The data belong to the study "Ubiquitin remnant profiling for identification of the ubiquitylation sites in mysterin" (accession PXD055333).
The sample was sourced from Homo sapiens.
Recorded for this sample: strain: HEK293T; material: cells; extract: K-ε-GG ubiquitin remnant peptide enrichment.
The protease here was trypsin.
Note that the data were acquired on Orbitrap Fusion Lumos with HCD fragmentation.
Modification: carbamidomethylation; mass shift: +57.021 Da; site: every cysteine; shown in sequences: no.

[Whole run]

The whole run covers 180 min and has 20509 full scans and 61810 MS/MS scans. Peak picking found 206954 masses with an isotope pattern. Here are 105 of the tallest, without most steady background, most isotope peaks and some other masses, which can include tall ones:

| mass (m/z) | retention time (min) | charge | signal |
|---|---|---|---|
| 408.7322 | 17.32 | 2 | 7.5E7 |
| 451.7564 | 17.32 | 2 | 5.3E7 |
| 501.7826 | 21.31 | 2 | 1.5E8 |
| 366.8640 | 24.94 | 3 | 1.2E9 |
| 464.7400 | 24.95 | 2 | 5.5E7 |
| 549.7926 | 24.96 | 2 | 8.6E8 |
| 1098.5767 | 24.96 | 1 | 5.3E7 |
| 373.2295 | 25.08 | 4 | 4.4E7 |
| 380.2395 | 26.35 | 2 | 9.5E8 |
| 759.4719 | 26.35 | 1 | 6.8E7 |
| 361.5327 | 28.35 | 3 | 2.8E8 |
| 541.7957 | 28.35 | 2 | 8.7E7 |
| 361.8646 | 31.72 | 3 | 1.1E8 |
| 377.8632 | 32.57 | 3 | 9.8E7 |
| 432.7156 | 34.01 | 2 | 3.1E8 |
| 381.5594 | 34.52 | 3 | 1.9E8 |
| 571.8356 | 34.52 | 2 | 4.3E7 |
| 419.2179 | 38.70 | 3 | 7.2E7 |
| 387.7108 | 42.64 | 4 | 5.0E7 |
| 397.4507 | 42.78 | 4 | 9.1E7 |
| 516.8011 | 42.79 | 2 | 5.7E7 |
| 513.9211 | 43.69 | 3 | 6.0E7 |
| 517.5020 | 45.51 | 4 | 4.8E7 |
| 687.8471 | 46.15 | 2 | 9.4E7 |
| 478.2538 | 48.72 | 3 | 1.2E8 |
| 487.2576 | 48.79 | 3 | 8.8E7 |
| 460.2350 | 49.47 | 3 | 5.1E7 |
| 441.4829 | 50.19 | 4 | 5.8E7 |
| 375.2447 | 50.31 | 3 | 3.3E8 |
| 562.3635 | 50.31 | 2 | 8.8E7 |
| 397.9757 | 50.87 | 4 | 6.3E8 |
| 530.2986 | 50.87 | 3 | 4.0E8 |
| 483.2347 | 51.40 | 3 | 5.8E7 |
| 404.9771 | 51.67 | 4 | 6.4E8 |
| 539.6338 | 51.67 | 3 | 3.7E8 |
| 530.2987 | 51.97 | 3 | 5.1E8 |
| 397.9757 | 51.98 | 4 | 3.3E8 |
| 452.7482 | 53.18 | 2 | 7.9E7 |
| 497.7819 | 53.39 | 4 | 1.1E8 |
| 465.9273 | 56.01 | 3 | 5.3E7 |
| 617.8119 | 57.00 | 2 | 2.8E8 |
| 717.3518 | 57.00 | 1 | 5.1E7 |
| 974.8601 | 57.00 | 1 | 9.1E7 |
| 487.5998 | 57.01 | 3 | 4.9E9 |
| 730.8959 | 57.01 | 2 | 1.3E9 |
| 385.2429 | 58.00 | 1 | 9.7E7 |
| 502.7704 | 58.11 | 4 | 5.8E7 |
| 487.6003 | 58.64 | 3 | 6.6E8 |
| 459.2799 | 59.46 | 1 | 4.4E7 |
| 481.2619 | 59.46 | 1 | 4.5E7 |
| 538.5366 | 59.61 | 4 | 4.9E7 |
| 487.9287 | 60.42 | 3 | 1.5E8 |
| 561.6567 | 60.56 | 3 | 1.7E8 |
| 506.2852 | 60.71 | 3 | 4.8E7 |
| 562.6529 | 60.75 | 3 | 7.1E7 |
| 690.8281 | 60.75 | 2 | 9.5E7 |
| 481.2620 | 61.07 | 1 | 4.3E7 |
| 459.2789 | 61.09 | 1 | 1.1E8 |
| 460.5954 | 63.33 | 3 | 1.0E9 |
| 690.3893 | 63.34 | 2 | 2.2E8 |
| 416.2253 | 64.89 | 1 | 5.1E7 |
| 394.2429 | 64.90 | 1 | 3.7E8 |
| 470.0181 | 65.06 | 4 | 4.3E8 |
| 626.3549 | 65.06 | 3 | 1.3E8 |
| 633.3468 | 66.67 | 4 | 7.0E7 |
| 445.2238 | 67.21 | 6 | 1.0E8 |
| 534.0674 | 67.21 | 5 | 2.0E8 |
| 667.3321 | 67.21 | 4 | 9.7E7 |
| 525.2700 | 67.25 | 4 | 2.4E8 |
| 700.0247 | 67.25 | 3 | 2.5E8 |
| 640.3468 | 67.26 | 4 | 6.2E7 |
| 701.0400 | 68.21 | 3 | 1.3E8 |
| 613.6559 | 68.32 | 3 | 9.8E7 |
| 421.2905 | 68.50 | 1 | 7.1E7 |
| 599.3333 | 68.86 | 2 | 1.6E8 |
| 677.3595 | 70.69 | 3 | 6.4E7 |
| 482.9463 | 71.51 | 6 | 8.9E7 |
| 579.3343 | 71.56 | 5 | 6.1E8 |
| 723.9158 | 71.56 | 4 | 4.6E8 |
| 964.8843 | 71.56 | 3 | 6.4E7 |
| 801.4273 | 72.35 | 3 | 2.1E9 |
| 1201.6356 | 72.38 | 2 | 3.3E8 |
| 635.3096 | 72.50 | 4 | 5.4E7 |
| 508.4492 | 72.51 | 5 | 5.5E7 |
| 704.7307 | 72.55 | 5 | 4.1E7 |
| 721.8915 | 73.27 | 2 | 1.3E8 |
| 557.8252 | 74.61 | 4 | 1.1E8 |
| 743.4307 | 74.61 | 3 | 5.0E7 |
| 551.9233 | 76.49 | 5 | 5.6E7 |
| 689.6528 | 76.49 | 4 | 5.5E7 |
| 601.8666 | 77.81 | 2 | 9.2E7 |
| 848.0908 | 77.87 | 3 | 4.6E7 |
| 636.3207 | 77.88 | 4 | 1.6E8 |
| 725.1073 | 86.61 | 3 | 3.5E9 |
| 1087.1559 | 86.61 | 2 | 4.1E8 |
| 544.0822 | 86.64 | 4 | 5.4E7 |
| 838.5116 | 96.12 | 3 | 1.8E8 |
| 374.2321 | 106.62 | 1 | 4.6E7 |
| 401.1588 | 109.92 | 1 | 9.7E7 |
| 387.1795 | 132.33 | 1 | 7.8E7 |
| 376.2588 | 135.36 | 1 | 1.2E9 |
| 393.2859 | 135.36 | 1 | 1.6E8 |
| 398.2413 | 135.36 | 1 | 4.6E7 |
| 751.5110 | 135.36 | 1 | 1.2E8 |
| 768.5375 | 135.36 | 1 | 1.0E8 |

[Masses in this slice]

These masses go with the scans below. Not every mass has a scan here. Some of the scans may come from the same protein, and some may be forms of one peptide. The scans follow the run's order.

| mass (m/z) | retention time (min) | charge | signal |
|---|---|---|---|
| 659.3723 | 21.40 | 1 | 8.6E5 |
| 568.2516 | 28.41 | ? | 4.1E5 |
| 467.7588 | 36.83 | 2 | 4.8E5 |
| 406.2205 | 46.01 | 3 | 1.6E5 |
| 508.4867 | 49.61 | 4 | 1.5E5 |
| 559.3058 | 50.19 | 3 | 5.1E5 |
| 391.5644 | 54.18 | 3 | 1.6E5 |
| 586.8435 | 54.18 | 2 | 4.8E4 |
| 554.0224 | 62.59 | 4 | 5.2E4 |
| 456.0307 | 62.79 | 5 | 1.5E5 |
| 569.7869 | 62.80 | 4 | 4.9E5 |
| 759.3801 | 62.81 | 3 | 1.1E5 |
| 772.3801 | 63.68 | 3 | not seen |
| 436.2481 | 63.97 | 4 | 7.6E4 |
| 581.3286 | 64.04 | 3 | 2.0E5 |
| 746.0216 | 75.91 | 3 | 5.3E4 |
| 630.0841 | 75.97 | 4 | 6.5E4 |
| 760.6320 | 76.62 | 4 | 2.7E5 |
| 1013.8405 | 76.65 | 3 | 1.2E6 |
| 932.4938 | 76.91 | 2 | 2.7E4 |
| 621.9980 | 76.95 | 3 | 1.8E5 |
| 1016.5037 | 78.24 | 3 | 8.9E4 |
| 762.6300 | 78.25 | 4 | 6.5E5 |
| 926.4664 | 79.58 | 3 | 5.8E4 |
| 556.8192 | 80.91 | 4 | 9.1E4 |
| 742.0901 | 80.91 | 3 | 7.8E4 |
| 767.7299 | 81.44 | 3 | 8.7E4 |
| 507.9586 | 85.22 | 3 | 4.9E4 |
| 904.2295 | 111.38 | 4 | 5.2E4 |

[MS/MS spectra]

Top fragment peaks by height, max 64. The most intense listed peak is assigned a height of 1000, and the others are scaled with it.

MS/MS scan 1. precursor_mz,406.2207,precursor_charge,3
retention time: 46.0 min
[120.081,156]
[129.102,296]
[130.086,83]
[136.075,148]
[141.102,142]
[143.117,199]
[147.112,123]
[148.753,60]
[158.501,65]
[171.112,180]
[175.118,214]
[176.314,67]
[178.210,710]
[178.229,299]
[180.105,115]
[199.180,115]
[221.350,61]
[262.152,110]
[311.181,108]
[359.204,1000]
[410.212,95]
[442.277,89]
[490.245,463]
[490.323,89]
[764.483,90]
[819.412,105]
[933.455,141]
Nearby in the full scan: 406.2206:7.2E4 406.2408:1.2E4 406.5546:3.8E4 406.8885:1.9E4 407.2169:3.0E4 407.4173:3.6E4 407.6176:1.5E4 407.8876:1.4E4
Top candidate: IGLNSK[+114.0429]MPSR, probability 0.99
Fragment matches: y1 at 175.118, y2 at 262.152, y3 at 359.204, y3++ at 180.105, y4 at 490.245, y6 at 819.412, y6++ at 410.212, y7 at 933.455, b2 at 171.112, a2 at 143.117

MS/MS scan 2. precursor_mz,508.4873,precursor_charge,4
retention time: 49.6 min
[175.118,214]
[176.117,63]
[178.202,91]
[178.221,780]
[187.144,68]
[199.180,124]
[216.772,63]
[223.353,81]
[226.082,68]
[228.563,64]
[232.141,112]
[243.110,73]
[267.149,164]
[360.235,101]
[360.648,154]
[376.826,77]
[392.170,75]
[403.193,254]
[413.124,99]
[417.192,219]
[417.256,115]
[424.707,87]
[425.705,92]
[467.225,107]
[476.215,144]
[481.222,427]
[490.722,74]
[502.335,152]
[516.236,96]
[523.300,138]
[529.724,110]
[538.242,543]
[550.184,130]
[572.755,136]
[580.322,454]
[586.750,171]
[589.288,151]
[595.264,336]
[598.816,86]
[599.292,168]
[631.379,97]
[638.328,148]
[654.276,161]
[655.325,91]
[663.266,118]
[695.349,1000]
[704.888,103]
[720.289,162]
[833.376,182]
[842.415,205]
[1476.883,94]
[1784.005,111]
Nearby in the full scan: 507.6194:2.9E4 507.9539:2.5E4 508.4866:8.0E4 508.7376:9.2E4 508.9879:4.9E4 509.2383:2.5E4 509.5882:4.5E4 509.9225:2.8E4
Top candidate: DCHHLGIQNNFDYK[+114.0429]R, probability 0.99
Fragment matches: y1 at 175.118, y2 at 417.256, y3 at 580.322, y4 at 695.349, y5 at 842.415, b3 at 413.124, b4 at 550.184, b5 at 663.266, b6 at 720.289, b6++ at 360.648, b7 at 833.376, b7++ at 417.192, b8++ at 481.222, b9++ at 538.242, b10++ at 595.264, b9-NH3++ at 529.724, b10-NH3++ at 586.750, int(QN) at 243.110

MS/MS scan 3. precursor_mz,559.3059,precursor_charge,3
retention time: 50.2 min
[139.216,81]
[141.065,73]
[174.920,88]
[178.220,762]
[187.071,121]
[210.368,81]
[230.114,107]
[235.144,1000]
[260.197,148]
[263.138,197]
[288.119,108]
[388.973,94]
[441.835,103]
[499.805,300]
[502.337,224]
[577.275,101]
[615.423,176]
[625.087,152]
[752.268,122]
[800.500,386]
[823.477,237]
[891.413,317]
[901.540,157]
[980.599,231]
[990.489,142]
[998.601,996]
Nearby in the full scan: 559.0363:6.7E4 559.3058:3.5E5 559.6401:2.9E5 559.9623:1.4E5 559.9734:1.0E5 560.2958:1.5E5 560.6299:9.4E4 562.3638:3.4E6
Top candidate: YVGETQPTGQIK[+114.0429]IK, probability 0.99
Fragment matches: y2 at 260.197, y3 at 502.337, y4 at 615.423, y6 at 800.500, y7 at 901.540, y8 at 998.601, y8++ at 499.805, b2 at 263.138, y8-H2O at 980.599, a2 at 235.144, int(GE) at 187.071, int(TQ) at 230.114, int(GET) at 288.119

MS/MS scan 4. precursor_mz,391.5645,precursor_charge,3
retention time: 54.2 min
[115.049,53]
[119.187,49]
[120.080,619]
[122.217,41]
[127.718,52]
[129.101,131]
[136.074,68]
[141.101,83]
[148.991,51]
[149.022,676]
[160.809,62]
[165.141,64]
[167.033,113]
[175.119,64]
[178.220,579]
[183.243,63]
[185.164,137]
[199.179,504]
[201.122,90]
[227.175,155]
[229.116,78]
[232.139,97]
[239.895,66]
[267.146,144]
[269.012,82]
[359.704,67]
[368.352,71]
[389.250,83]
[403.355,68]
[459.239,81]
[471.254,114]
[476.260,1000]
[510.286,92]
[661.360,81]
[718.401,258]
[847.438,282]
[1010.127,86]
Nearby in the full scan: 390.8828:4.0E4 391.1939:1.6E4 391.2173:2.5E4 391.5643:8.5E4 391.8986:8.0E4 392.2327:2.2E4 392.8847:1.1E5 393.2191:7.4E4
Top candidate: IIVEK[+114.0429]PFGR, probability 0.99
Fragment matches: y1 at 175.119, y2 at 232.139, y4 at 476.260, y5 at 718.401, y5++ at 359.704, y6 at 847.438, b2 at 227.175, y4-NH3 at 459.239, a2 at 199.179, int(VE-CO) at 201.122, int(VE) at 229.116, int(VEK[+114.0429]) at 471.254, imm. F at 120.080

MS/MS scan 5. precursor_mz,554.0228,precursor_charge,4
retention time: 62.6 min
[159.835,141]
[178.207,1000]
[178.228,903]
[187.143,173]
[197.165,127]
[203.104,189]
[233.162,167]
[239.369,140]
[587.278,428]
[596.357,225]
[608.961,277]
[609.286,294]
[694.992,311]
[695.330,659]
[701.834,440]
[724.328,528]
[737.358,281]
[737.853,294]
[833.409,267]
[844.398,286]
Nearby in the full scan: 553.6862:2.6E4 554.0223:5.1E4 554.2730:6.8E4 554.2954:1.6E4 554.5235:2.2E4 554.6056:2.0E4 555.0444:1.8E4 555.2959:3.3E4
Top candidate: LQFHDVAGDIFHQQCK[+114.0429]R, probability 0.90
Fragment matches: y5 at 833.409, y10++ at 701.834, y11++ at 737.358, y14+++ at 608.961, y11++ M+1 at 737.853

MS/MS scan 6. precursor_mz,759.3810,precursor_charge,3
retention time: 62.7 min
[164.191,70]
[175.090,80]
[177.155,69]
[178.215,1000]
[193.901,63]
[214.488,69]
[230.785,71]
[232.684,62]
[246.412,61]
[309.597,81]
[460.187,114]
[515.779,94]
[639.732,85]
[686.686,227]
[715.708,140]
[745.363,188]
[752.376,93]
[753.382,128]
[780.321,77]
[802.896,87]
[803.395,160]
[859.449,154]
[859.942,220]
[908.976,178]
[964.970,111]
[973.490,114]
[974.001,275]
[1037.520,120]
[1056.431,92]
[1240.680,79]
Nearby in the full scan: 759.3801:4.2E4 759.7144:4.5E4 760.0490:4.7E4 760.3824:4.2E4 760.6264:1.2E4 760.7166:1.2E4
Top candidate: MAQEVLTHLK[+114.0429]EHPDAWTR, probability 0.90
Fragment matches: y6 at 745.363, y11++ at 752.376, y12++ at 802.896, y13++ at 859.449, y14++ at 908.976, y15++ at 973.490, y16++ at 1037.520, b4 at 460.187, y15-NH3++ at 964.970, a2 at 175.090, parent-H2O+++ at 753.382, y12++ M+1 at 803.395

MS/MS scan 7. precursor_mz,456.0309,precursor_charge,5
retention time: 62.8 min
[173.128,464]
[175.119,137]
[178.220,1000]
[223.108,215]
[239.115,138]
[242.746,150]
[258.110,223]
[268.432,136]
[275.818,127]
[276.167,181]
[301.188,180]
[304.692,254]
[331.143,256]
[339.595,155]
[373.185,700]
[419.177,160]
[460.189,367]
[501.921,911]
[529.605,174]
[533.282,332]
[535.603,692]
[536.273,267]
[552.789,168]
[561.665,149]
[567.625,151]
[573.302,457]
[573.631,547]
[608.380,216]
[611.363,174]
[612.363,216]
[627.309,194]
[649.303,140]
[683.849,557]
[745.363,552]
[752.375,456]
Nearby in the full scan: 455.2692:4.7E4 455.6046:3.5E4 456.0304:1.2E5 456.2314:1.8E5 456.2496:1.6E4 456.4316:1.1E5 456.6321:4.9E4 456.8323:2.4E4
The same neutral mass as scan 6, at another charge and at about the same time. The peaks in common include scan 6's b4, y6 and y11++.
Top candidate: MAQEVLTHLK[+114.0429]EHPDAWTR, probability 0.99
Fragment matches: y1 at 175.119, y2 at 276.167, y4 at 533.282, y6 at 745.363, y6++ at 373.185, y9++ at 627.309, y10++ at 683.849, y11++ at 752.375, y11+++ at 501.921, y12+++ at 535.603, y13+++ at 573.302, b3 at 331.143, b4 at 460.189, int(TH) at 239.115, int(QE) at 258.110

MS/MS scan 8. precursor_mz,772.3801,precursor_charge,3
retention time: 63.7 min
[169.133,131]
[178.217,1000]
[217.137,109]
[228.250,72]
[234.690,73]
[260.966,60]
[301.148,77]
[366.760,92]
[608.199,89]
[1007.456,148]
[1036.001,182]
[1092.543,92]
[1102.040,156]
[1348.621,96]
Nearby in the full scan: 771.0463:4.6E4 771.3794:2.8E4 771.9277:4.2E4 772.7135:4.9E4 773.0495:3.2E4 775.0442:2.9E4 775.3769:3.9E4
Top candidate: IMTEK[+114.0429]LHNQVNGTEWSWK, probability 0.60
Fragment matches: y8 at 1007.456, y11 at 1348.621, y16++ at 1036.001, a2 at 217.137

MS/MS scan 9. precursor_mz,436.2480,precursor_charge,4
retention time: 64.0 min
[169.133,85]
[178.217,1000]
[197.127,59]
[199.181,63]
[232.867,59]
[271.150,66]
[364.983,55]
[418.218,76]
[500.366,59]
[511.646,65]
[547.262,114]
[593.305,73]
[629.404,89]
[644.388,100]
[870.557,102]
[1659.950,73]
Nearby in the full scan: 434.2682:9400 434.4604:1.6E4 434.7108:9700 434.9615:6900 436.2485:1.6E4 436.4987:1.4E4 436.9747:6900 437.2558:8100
Top candidate: RGGFEEPVLLK[+114.0429]NIR, probability 0.90
Fragment matches: y4 at 644.388, y6 at 870.557, b3 at 271.150, b4 at 418.218, b5 at 547.262

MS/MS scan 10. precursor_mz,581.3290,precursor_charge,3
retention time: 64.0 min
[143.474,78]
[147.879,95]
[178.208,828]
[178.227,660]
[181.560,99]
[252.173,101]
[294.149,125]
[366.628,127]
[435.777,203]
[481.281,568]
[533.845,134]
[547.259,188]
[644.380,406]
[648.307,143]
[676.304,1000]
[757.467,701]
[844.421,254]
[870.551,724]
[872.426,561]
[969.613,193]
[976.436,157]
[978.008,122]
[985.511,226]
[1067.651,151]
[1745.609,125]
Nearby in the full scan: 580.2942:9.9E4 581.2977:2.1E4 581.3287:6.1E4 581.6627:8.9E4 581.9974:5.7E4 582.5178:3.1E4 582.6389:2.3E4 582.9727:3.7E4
The same neutral mass as scan 9, at another charge and at about the same time. The peaks in common include that scan's b5, y4 and y6.
Top candidate: RGGFEEPVLLK[+114.0429]NIR, probability 0.90
Fragment matches: y4 at 644.380, y5 at 757.467, y6 at 870.551, y6++ at 435.777, y7 at 969.613, y8++ at 533.845, b5 at 547.259, b6 at 676.304, b8 at 872.426, b9 at 985.511, a6 at 648.307

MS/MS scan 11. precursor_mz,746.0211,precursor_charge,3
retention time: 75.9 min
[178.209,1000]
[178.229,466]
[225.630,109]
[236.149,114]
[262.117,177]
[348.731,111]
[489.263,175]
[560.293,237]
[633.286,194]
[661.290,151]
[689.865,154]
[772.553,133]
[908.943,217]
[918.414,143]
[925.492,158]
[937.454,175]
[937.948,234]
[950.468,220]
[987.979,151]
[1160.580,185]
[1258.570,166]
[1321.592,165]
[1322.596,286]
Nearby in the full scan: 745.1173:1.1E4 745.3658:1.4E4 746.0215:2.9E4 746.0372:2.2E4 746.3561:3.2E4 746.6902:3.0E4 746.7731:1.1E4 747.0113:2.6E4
Top candidate: FNTGPVGK[+114.0429]GPGCGFWAAGWR, probability 0.90
Fragment matches: y4 at 489.263, y5 at 560.293, y8 at 950.468, y12 at 1321.592, y12++ at 661.290, y16++ at 908.943, y17++ at 937.454, y18++ at 987.979, b2 at 262.117, y17++ M+1 at 937.948

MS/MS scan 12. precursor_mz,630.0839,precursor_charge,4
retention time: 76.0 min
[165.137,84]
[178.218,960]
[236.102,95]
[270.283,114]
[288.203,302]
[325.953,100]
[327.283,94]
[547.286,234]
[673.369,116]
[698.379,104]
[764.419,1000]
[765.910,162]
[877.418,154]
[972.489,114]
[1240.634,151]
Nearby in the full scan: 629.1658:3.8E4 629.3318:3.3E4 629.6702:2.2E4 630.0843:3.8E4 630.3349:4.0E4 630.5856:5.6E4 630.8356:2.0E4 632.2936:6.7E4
Top candidate: DSLK[+114.0429]SMTLPSYRPAPLVSGDLR, probability 0.60
Fragment matches: y2 at 288.203, y5 at 547.286, y14++ at 764.419, b7 at 877.418, b8-H2O at 972.489

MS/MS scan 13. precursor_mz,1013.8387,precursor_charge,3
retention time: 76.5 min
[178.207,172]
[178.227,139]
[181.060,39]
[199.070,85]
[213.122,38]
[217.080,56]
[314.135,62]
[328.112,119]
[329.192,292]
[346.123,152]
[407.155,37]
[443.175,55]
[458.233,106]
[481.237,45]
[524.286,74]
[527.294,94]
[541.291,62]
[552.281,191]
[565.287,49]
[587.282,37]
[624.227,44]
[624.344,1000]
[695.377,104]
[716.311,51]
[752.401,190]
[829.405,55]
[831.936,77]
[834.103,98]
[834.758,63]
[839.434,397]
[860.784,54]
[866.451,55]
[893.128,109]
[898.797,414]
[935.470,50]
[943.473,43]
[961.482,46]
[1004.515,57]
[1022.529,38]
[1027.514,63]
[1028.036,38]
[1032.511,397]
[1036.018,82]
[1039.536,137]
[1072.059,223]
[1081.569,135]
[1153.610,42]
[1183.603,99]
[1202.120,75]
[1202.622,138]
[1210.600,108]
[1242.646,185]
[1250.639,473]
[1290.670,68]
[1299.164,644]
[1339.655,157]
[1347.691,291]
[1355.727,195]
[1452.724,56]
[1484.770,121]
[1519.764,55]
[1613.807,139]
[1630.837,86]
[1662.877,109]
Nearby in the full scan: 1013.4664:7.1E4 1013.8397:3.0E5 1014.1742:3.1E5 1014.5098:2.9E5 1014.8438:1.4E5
Top candidate: [+42.0106]-SSEPPPPYPGGPTAPLLEEK[+114.0429]SGAPPTPGR, probability 0.99
Fragment matches: y3 at 329.192, y5 at 527.294, y6 at 624.344, y7 at 695.377, y8 at 752.401, y9 at 839.434, y10 at 1081.569, y10++ at 541.291, y11 at 1210.600, y12 at 1339.655, y13 at 1452.724, y15 at 1662.877, y15++ at 831.936, y21++ at 1072.059, y23++ at 1202.120, y24++ at 1250.639, y25++ at 1299.164, y26++ at 1347.691, y26+++ at 898.797, b2 at 217.080, b3 at 346.123, b4 at 443.175, b2-H2O at 199.070, b3-H2O at 328.112, int(SEP) at 314.135, int(K[+114.0429]SGA) at 458.233, int(PGGPTA) at 481.237, int(PPPPY) at 552.281, y23++ M+1 at 1202.622

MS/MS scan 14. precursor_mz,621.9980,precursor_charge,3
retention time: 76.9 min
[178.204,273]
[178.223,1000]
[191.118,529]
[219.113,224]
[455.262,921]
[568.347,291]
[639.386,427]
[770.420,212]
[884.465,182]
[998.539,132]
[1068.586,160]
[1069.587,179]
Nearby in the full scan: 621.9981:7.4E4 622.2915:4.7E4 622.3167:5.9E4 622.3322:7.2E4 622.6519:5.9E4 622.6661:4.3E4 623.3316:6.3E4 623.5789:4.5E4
Top candidate: AFFTSK[+114.0429]ALNMAIPGGPK, probability 0.90
Fragment matches: y5 at 455.262, y6 at 568.347, y7 at 639.386, y8 at 770.420, y9 at 884.465, y11 at 1068.586, b2 at 219.113, a2 at 191.118, y11 M+1 at 1069.587

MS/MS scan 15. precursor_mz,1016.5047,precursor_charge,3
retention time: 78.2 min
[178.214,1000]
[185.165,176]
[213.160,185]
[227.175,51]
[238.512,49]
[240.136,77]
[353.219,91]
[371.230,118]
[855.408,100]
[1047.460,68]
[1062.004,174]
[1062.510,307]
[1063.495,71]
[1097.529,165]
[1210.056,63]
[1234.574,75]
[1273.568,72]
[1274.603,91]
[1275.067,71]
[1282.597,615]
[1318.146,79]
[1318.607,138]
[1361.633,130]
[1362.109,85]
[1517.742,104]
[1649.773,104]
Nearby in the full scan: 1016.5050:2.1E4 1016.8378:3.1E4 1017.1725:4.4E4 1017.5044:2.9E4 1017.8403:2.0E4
Top candidate: VIISAPSADAPMFVMGVNHEK[+114.0429]YDNSLK, probability 0.55; else VIISAPSADAPMFVMGVNHEKYDNSLK[+114.0429], probability 0.05
The peaks do not settle the modification site.
Fragment matches, taking the likeliest candidate: y10 at 1361.633, y12 at 1517.742, y17++ at 1062.004, y18++ at 1097.529, y22++ at 1282.597, b2 at 213.160, a2 at 185.165, y17++ M+1 at 1062.510

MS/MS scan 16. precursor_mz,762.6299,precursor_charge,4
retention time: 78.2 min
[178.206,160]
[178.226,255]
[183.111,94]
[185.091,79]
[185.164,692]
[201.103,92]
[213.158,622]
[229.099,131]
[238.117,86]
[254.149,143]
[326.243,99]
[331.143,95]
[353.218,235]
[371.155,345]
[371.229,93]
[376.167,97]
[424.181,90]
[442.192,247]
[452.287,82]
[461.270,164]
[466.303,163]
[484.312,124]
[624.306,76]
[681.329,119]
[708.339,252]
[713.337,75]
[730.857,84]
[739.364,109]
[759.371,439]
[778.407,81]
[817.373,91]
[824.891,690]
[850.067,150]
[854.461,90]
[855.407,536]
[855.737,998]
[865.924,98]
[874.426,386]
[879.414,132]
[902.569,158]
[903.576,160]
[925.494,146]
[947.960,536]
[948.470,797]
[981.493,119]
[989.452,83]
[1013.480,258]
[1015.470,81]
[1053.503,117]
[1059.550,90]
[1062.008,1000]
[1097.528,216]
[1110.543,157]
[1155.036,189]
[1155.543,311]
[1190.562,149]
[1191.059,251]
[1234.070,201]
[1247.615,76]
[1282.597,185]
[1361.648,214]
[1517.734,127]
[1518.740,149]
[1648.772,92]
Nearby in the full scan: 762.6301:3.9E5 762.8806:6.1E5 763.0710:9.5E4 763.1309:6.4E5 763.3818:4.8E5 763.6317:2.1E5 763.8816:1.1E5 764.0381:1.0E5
Top candidate: VIISAPSADAPMFVMGVNHEK[+114.0429]YDNSLK, probability 0.99
Fragment matches: y4 at 461.270, y6 at 739.364, y7 at 981.493, y8 at 1110.543, y9 at 1247.615, y9++ at 624.306, y10 at 1361.648, y10++ at 681.329, y11++ at 730.857, y12 at 1517.734, y12++ at 759.371, y13 at 1648.772, y13++ at 824.891, y14++ at 874.426, y15++ at 947.960, y16++ at 1013.480, y17++ at 1062.008, y17+++ at 708.339, y18++ at 1097.528, y19++ at 1155.036, y20++ at 1190.562, y21++ at 1234.070, y22++ at 1282.597, y22+++ at 855.407, b2 at 213.158, b3 at 326.243, b5 at 484.312, b9 at 854.461, b10 at 925.494, y14-NH3++ at 865.924, y17-NH3++ at 1053.503, b5-H2O at 466.303, a2 at 185.164, int(PS) at 185.091, int(PM) at 229.099, int(PSAD) at 371.155, int(PMF) at 376.167, int(PSADA) at 442.192, y22+++ M+1 at 855.737, y19++ M+1 at 1155.543, y20++ M+1 at 1191.059, y12 M+1 at 1518.740

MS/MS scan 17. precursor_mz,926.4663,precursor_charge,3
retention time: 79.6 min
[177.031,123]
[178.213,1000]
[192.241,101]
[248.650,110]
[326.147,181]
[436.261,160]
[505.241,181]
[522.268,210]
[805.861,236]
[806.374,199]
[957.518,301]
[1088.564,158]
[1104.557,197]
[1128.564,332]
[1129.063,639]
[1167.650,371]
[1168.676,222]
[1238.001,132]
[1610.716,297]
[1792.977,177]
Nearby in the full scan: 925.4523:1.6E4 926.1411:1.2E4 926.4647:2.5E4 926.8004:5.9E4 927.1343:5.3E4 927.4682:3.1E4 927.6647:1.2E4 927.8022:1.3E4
Top candidate: GPGNPVPGPLAPLPDYMSEEK[+114.0429]LQEK, probability 0.60
Fragment matches: y8 at 1104.557, y12 at 1610.716, y12++ at 805.861, y19++ at 1128.564, b4 at 326.147, b6 at 522.268, b11 at 957.518, b13 at 1167.650, b6-NH3 at 505.241, y19++ M+1 at 1129.063

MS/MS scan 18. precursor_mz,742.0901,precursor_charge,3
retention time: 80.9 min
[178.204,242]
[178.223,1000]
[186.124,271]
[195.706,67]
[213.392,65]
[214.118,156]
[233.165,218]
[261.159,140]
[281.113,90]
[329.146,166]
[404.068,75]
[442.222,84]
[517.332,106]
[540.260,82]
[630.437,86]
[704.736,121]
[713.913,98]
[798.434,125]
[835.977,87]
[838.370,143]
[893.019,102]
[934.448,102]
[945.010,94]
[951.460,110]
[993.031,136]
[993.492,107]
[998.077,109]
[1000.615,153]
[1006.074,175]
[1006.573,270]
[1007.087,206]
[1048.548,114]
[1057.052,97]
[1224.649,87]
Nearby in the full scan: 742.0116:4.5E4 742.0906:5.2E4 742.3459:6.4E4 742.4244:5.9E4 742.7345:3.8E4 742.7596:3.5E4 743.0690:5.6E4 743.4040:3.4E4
Top candidate: NVDILKDPETVK[+114.0429]QLGSILK, probability 0.90
Fragment matches: y5 at 517.332, y8 at 1000.615, y12++ at 713.913, y17++ at 1006.074, b2 at 214.118, b3 at 329.146, b4 at 442.222, b7 at 798.434, b11 at 1224.649, a2 at 186.124, y17++ M+1 at 1006.573

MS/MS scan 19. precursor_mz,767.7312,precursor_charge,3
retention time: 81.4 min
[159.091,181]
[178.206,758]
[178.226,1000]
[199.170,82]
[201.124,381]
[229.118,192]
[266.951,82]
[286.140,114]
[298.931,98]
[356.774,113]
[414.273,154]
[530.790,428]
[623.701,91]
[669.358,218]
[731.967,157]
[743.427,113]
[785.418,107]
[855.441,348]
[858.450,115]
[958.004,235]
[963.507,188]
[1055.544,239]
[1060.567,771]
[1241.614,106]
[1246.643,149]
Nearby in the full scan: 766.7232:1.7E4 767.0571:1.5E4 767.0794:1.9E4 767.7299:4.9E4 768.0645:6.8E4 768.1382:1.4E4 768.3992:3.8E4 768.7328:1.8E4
Top candidate: DLGTPSEK[+114.0429]IWPGYSELPAVK, probability 0.90
Fragment matches: y4 at 414.273, y7 at 743.427, y9 at 963.507, y10 at 1060.567, y10++ at 530.790, y11 at 1246.643, y16++ at 958.004, b2 at 229.118, b3 at 286.140, b9 at 1055.544, b10 at 1241.614, a2 at 201.124, int(PSEK[+114.0429]I) at 669.358, int(PSEK[+114.0429]IW) at 855.441, imm. W at 159.091

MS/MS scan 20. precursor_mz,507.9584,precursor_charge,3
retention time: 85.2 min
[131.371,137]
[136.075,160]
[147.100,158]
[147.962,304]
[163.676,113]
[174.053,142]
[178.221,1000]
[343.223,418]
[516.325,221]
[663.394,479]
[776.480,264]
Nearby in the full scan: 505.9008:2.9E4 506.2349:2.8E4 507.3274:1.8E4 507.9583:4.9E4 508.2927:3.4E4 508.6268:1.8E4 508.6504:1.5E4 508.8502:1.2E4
Top candidate: QLYLPMLFK[+114.0429]VR, probability 0.90
Fragment matches: y3 at 516.325, y4 at 663.394, y5 at 776.480, imm. Y at 136.075

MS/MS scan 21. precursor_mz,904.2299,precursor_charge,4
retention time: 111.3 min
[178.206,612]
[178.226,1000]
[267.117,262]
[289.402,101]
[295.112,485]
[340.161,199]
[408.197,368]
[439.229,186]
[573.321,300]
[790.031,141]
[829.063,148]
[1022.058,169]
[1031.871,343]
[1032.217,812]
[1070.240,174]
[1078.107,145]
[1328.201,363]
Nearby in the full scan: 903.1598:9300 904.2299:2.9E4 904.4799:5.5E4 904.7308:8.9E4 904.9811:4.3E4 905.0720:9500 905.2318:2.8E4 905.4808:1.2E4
Top candidate: YMLLPNQVWDSIIQQATK[+114.0429]NVDILKDPETVK, probability 0.40; else YMLLPNQVWDSIIQQATKNVDILK[+114.0429]DPETVK, probability 0.15
The peaks do not settle the modification site.
Fragment matches, taking the likeliest candidate: y5 at 573.321, y22++ at 1328.201, y26+++ at 1031.871, b2 at 295.112, b3 at 408.197, a2 at 267.117, int(PNQ) at 340.161, int(PNQV) at 439.229

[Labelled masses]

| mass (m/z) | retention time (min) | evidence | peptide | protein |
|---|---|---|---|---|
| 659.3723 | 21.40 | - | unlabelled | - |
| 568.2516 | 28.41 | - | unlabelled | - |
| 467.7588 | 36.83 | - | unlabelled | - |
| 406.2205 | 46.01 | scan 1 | IGLNSK[+114.0429]MPSR | PRPF8 |
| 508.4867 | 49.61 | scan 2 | DCHHLGIQNNFDYK[+114.0429]R | SAMHD1 |
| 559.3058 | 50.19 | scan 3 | YVGETQPTGQIK[+114.0429]IK | SAMHD1 |
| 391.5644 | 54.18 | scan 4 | IIVEK[+114.0429]PFGR | G6PD |
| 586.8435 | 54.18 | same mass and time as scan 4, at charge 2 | IIVEK[+114.0429]PFGR | G6PD |
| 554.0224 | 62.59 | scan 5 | LQFHDVAGDIFHQQCK[+114.0429]R | G6PD |
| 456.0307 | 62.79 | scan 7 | MAQEVLTHLK[+114.0429]EHPDAWTR | XPO1 |
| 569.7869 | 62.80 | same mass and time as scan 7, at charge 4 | MAQEVLTHLK[+114.0429]EHPDAWTR | XPO1 |
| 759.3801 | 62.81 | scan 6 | MAQEVLTHLK[+114.0429]EHPDAWTR | XPO1 |
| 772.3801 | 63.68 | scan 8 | IMTEK[+114.0429]LHNQVNGTEWSWK (uncertain) | XPO1, if the peptide is right |
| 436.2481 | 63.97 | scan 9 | RGGFEEPVLLK[+114.0429]NIR | SAMHD1 |
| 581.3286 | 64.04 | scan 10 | RGGFEEPVLLK[+114.0429]NIR | SAMHD1 |
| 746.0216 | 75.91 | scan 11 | FNTGPVGK[+114.0429]GPGCGFWAAGWR | PRPF8 |
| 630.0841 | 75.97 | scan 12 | DSLK[+114.0429]SMTLPSYRPAPLVSGDLR (uncertain) | RAB11FIP1, if the peptide is right |
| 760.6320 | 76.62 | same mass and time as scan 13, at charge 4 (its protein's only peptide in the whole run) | [+42.0106]-SSEPPPPYPGGPTAPLLEEK[+114.0429]SGAPPTPGR | CDIP1 (rests on one peptide) |
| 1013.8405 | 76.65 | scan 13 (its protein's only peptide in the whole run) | [+42.0106]-SSEPPPPYPGGPTAPLLEEK[+114.0429]SGAPPTPGR | CDIP1 (rests on one peptide) |
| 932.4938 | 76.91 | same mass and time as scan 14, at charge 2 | AFFTSK[+114.0429]ALNMAIPGGPK | PRPF8 |
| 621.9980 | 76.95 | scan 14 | AFFTSK[+114.0429]ALNMAIPGGPK | PRPF8 |
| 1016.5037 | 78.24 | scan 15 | VIISAPSADAPMFVMGVNHEK[+114.0429]YDNSLK (uncertain) | GAPDH, if the peptide is right |
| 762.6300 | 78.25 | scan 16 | VIISAPSADAPMFVMGVNHEK[+114.0429]YDNSLK | GAPDH |
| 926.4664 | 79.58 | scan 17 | GPGNPVPGPLAPLPDYMSEEK[+114.0429]LQEK (uncertain) | PRPF8, if the peptide is right |
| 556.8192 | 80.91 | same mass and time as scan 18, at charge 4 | NVDILKDPETVK[+114.0429]QLGSILK | XPO1 |
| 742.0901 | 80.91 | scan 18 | NVDILKDPETVK[+114.0429]QLGSILK | XPO1 |
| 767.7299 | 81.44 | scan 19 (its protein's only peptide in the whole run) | DLGTPSEK[+114.0429]IWPGYSELPAVK | CDK11B (rests on one peptide) |
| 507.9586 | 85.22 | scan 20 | QLYLPMLFK[+114.0429]VR | XPO1 |
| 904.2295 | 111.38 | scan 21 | YMLLPNQVWDSIIQQATK[+114.0429]NVDILKDPETVK (only a guess) | XPO1, if the peptide is right |

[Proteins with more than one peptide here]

- Scans 1, 11 and 14: 3 peptides of Pre-mRNA-processing-splicing factor 8 (PRPF8, Q6P2Q9). These scans cover residues 262-278, 616-635 and 1301-1310 of its 2335 residues. Scan 17 may belong here too.
- Scans 2, 3, 9 and 10: 3 peptides of Deoxynucleoside triphosphate triphosphohydrolase SAMHD1 (SAMHD1, Q9Y3Z3). These scans cover residues 56-69, 319-333 and 456-469 of its 626 residues.
- Scans 4 and 5: 2 peptides of Glucose-6-phosphate 1-dehydrogenase (G6PD, P11413). These scans cover residues 167-175 and 371-387 of its 515 residues.
- Scans 6, 7, 18 and 20: 3 peptides of Exportin-1 (XPO1, O14980). These scans cover residues 45-62, 407-417 and 675-693 of its 1071 residues. Scans 8 and 21 may belong here too.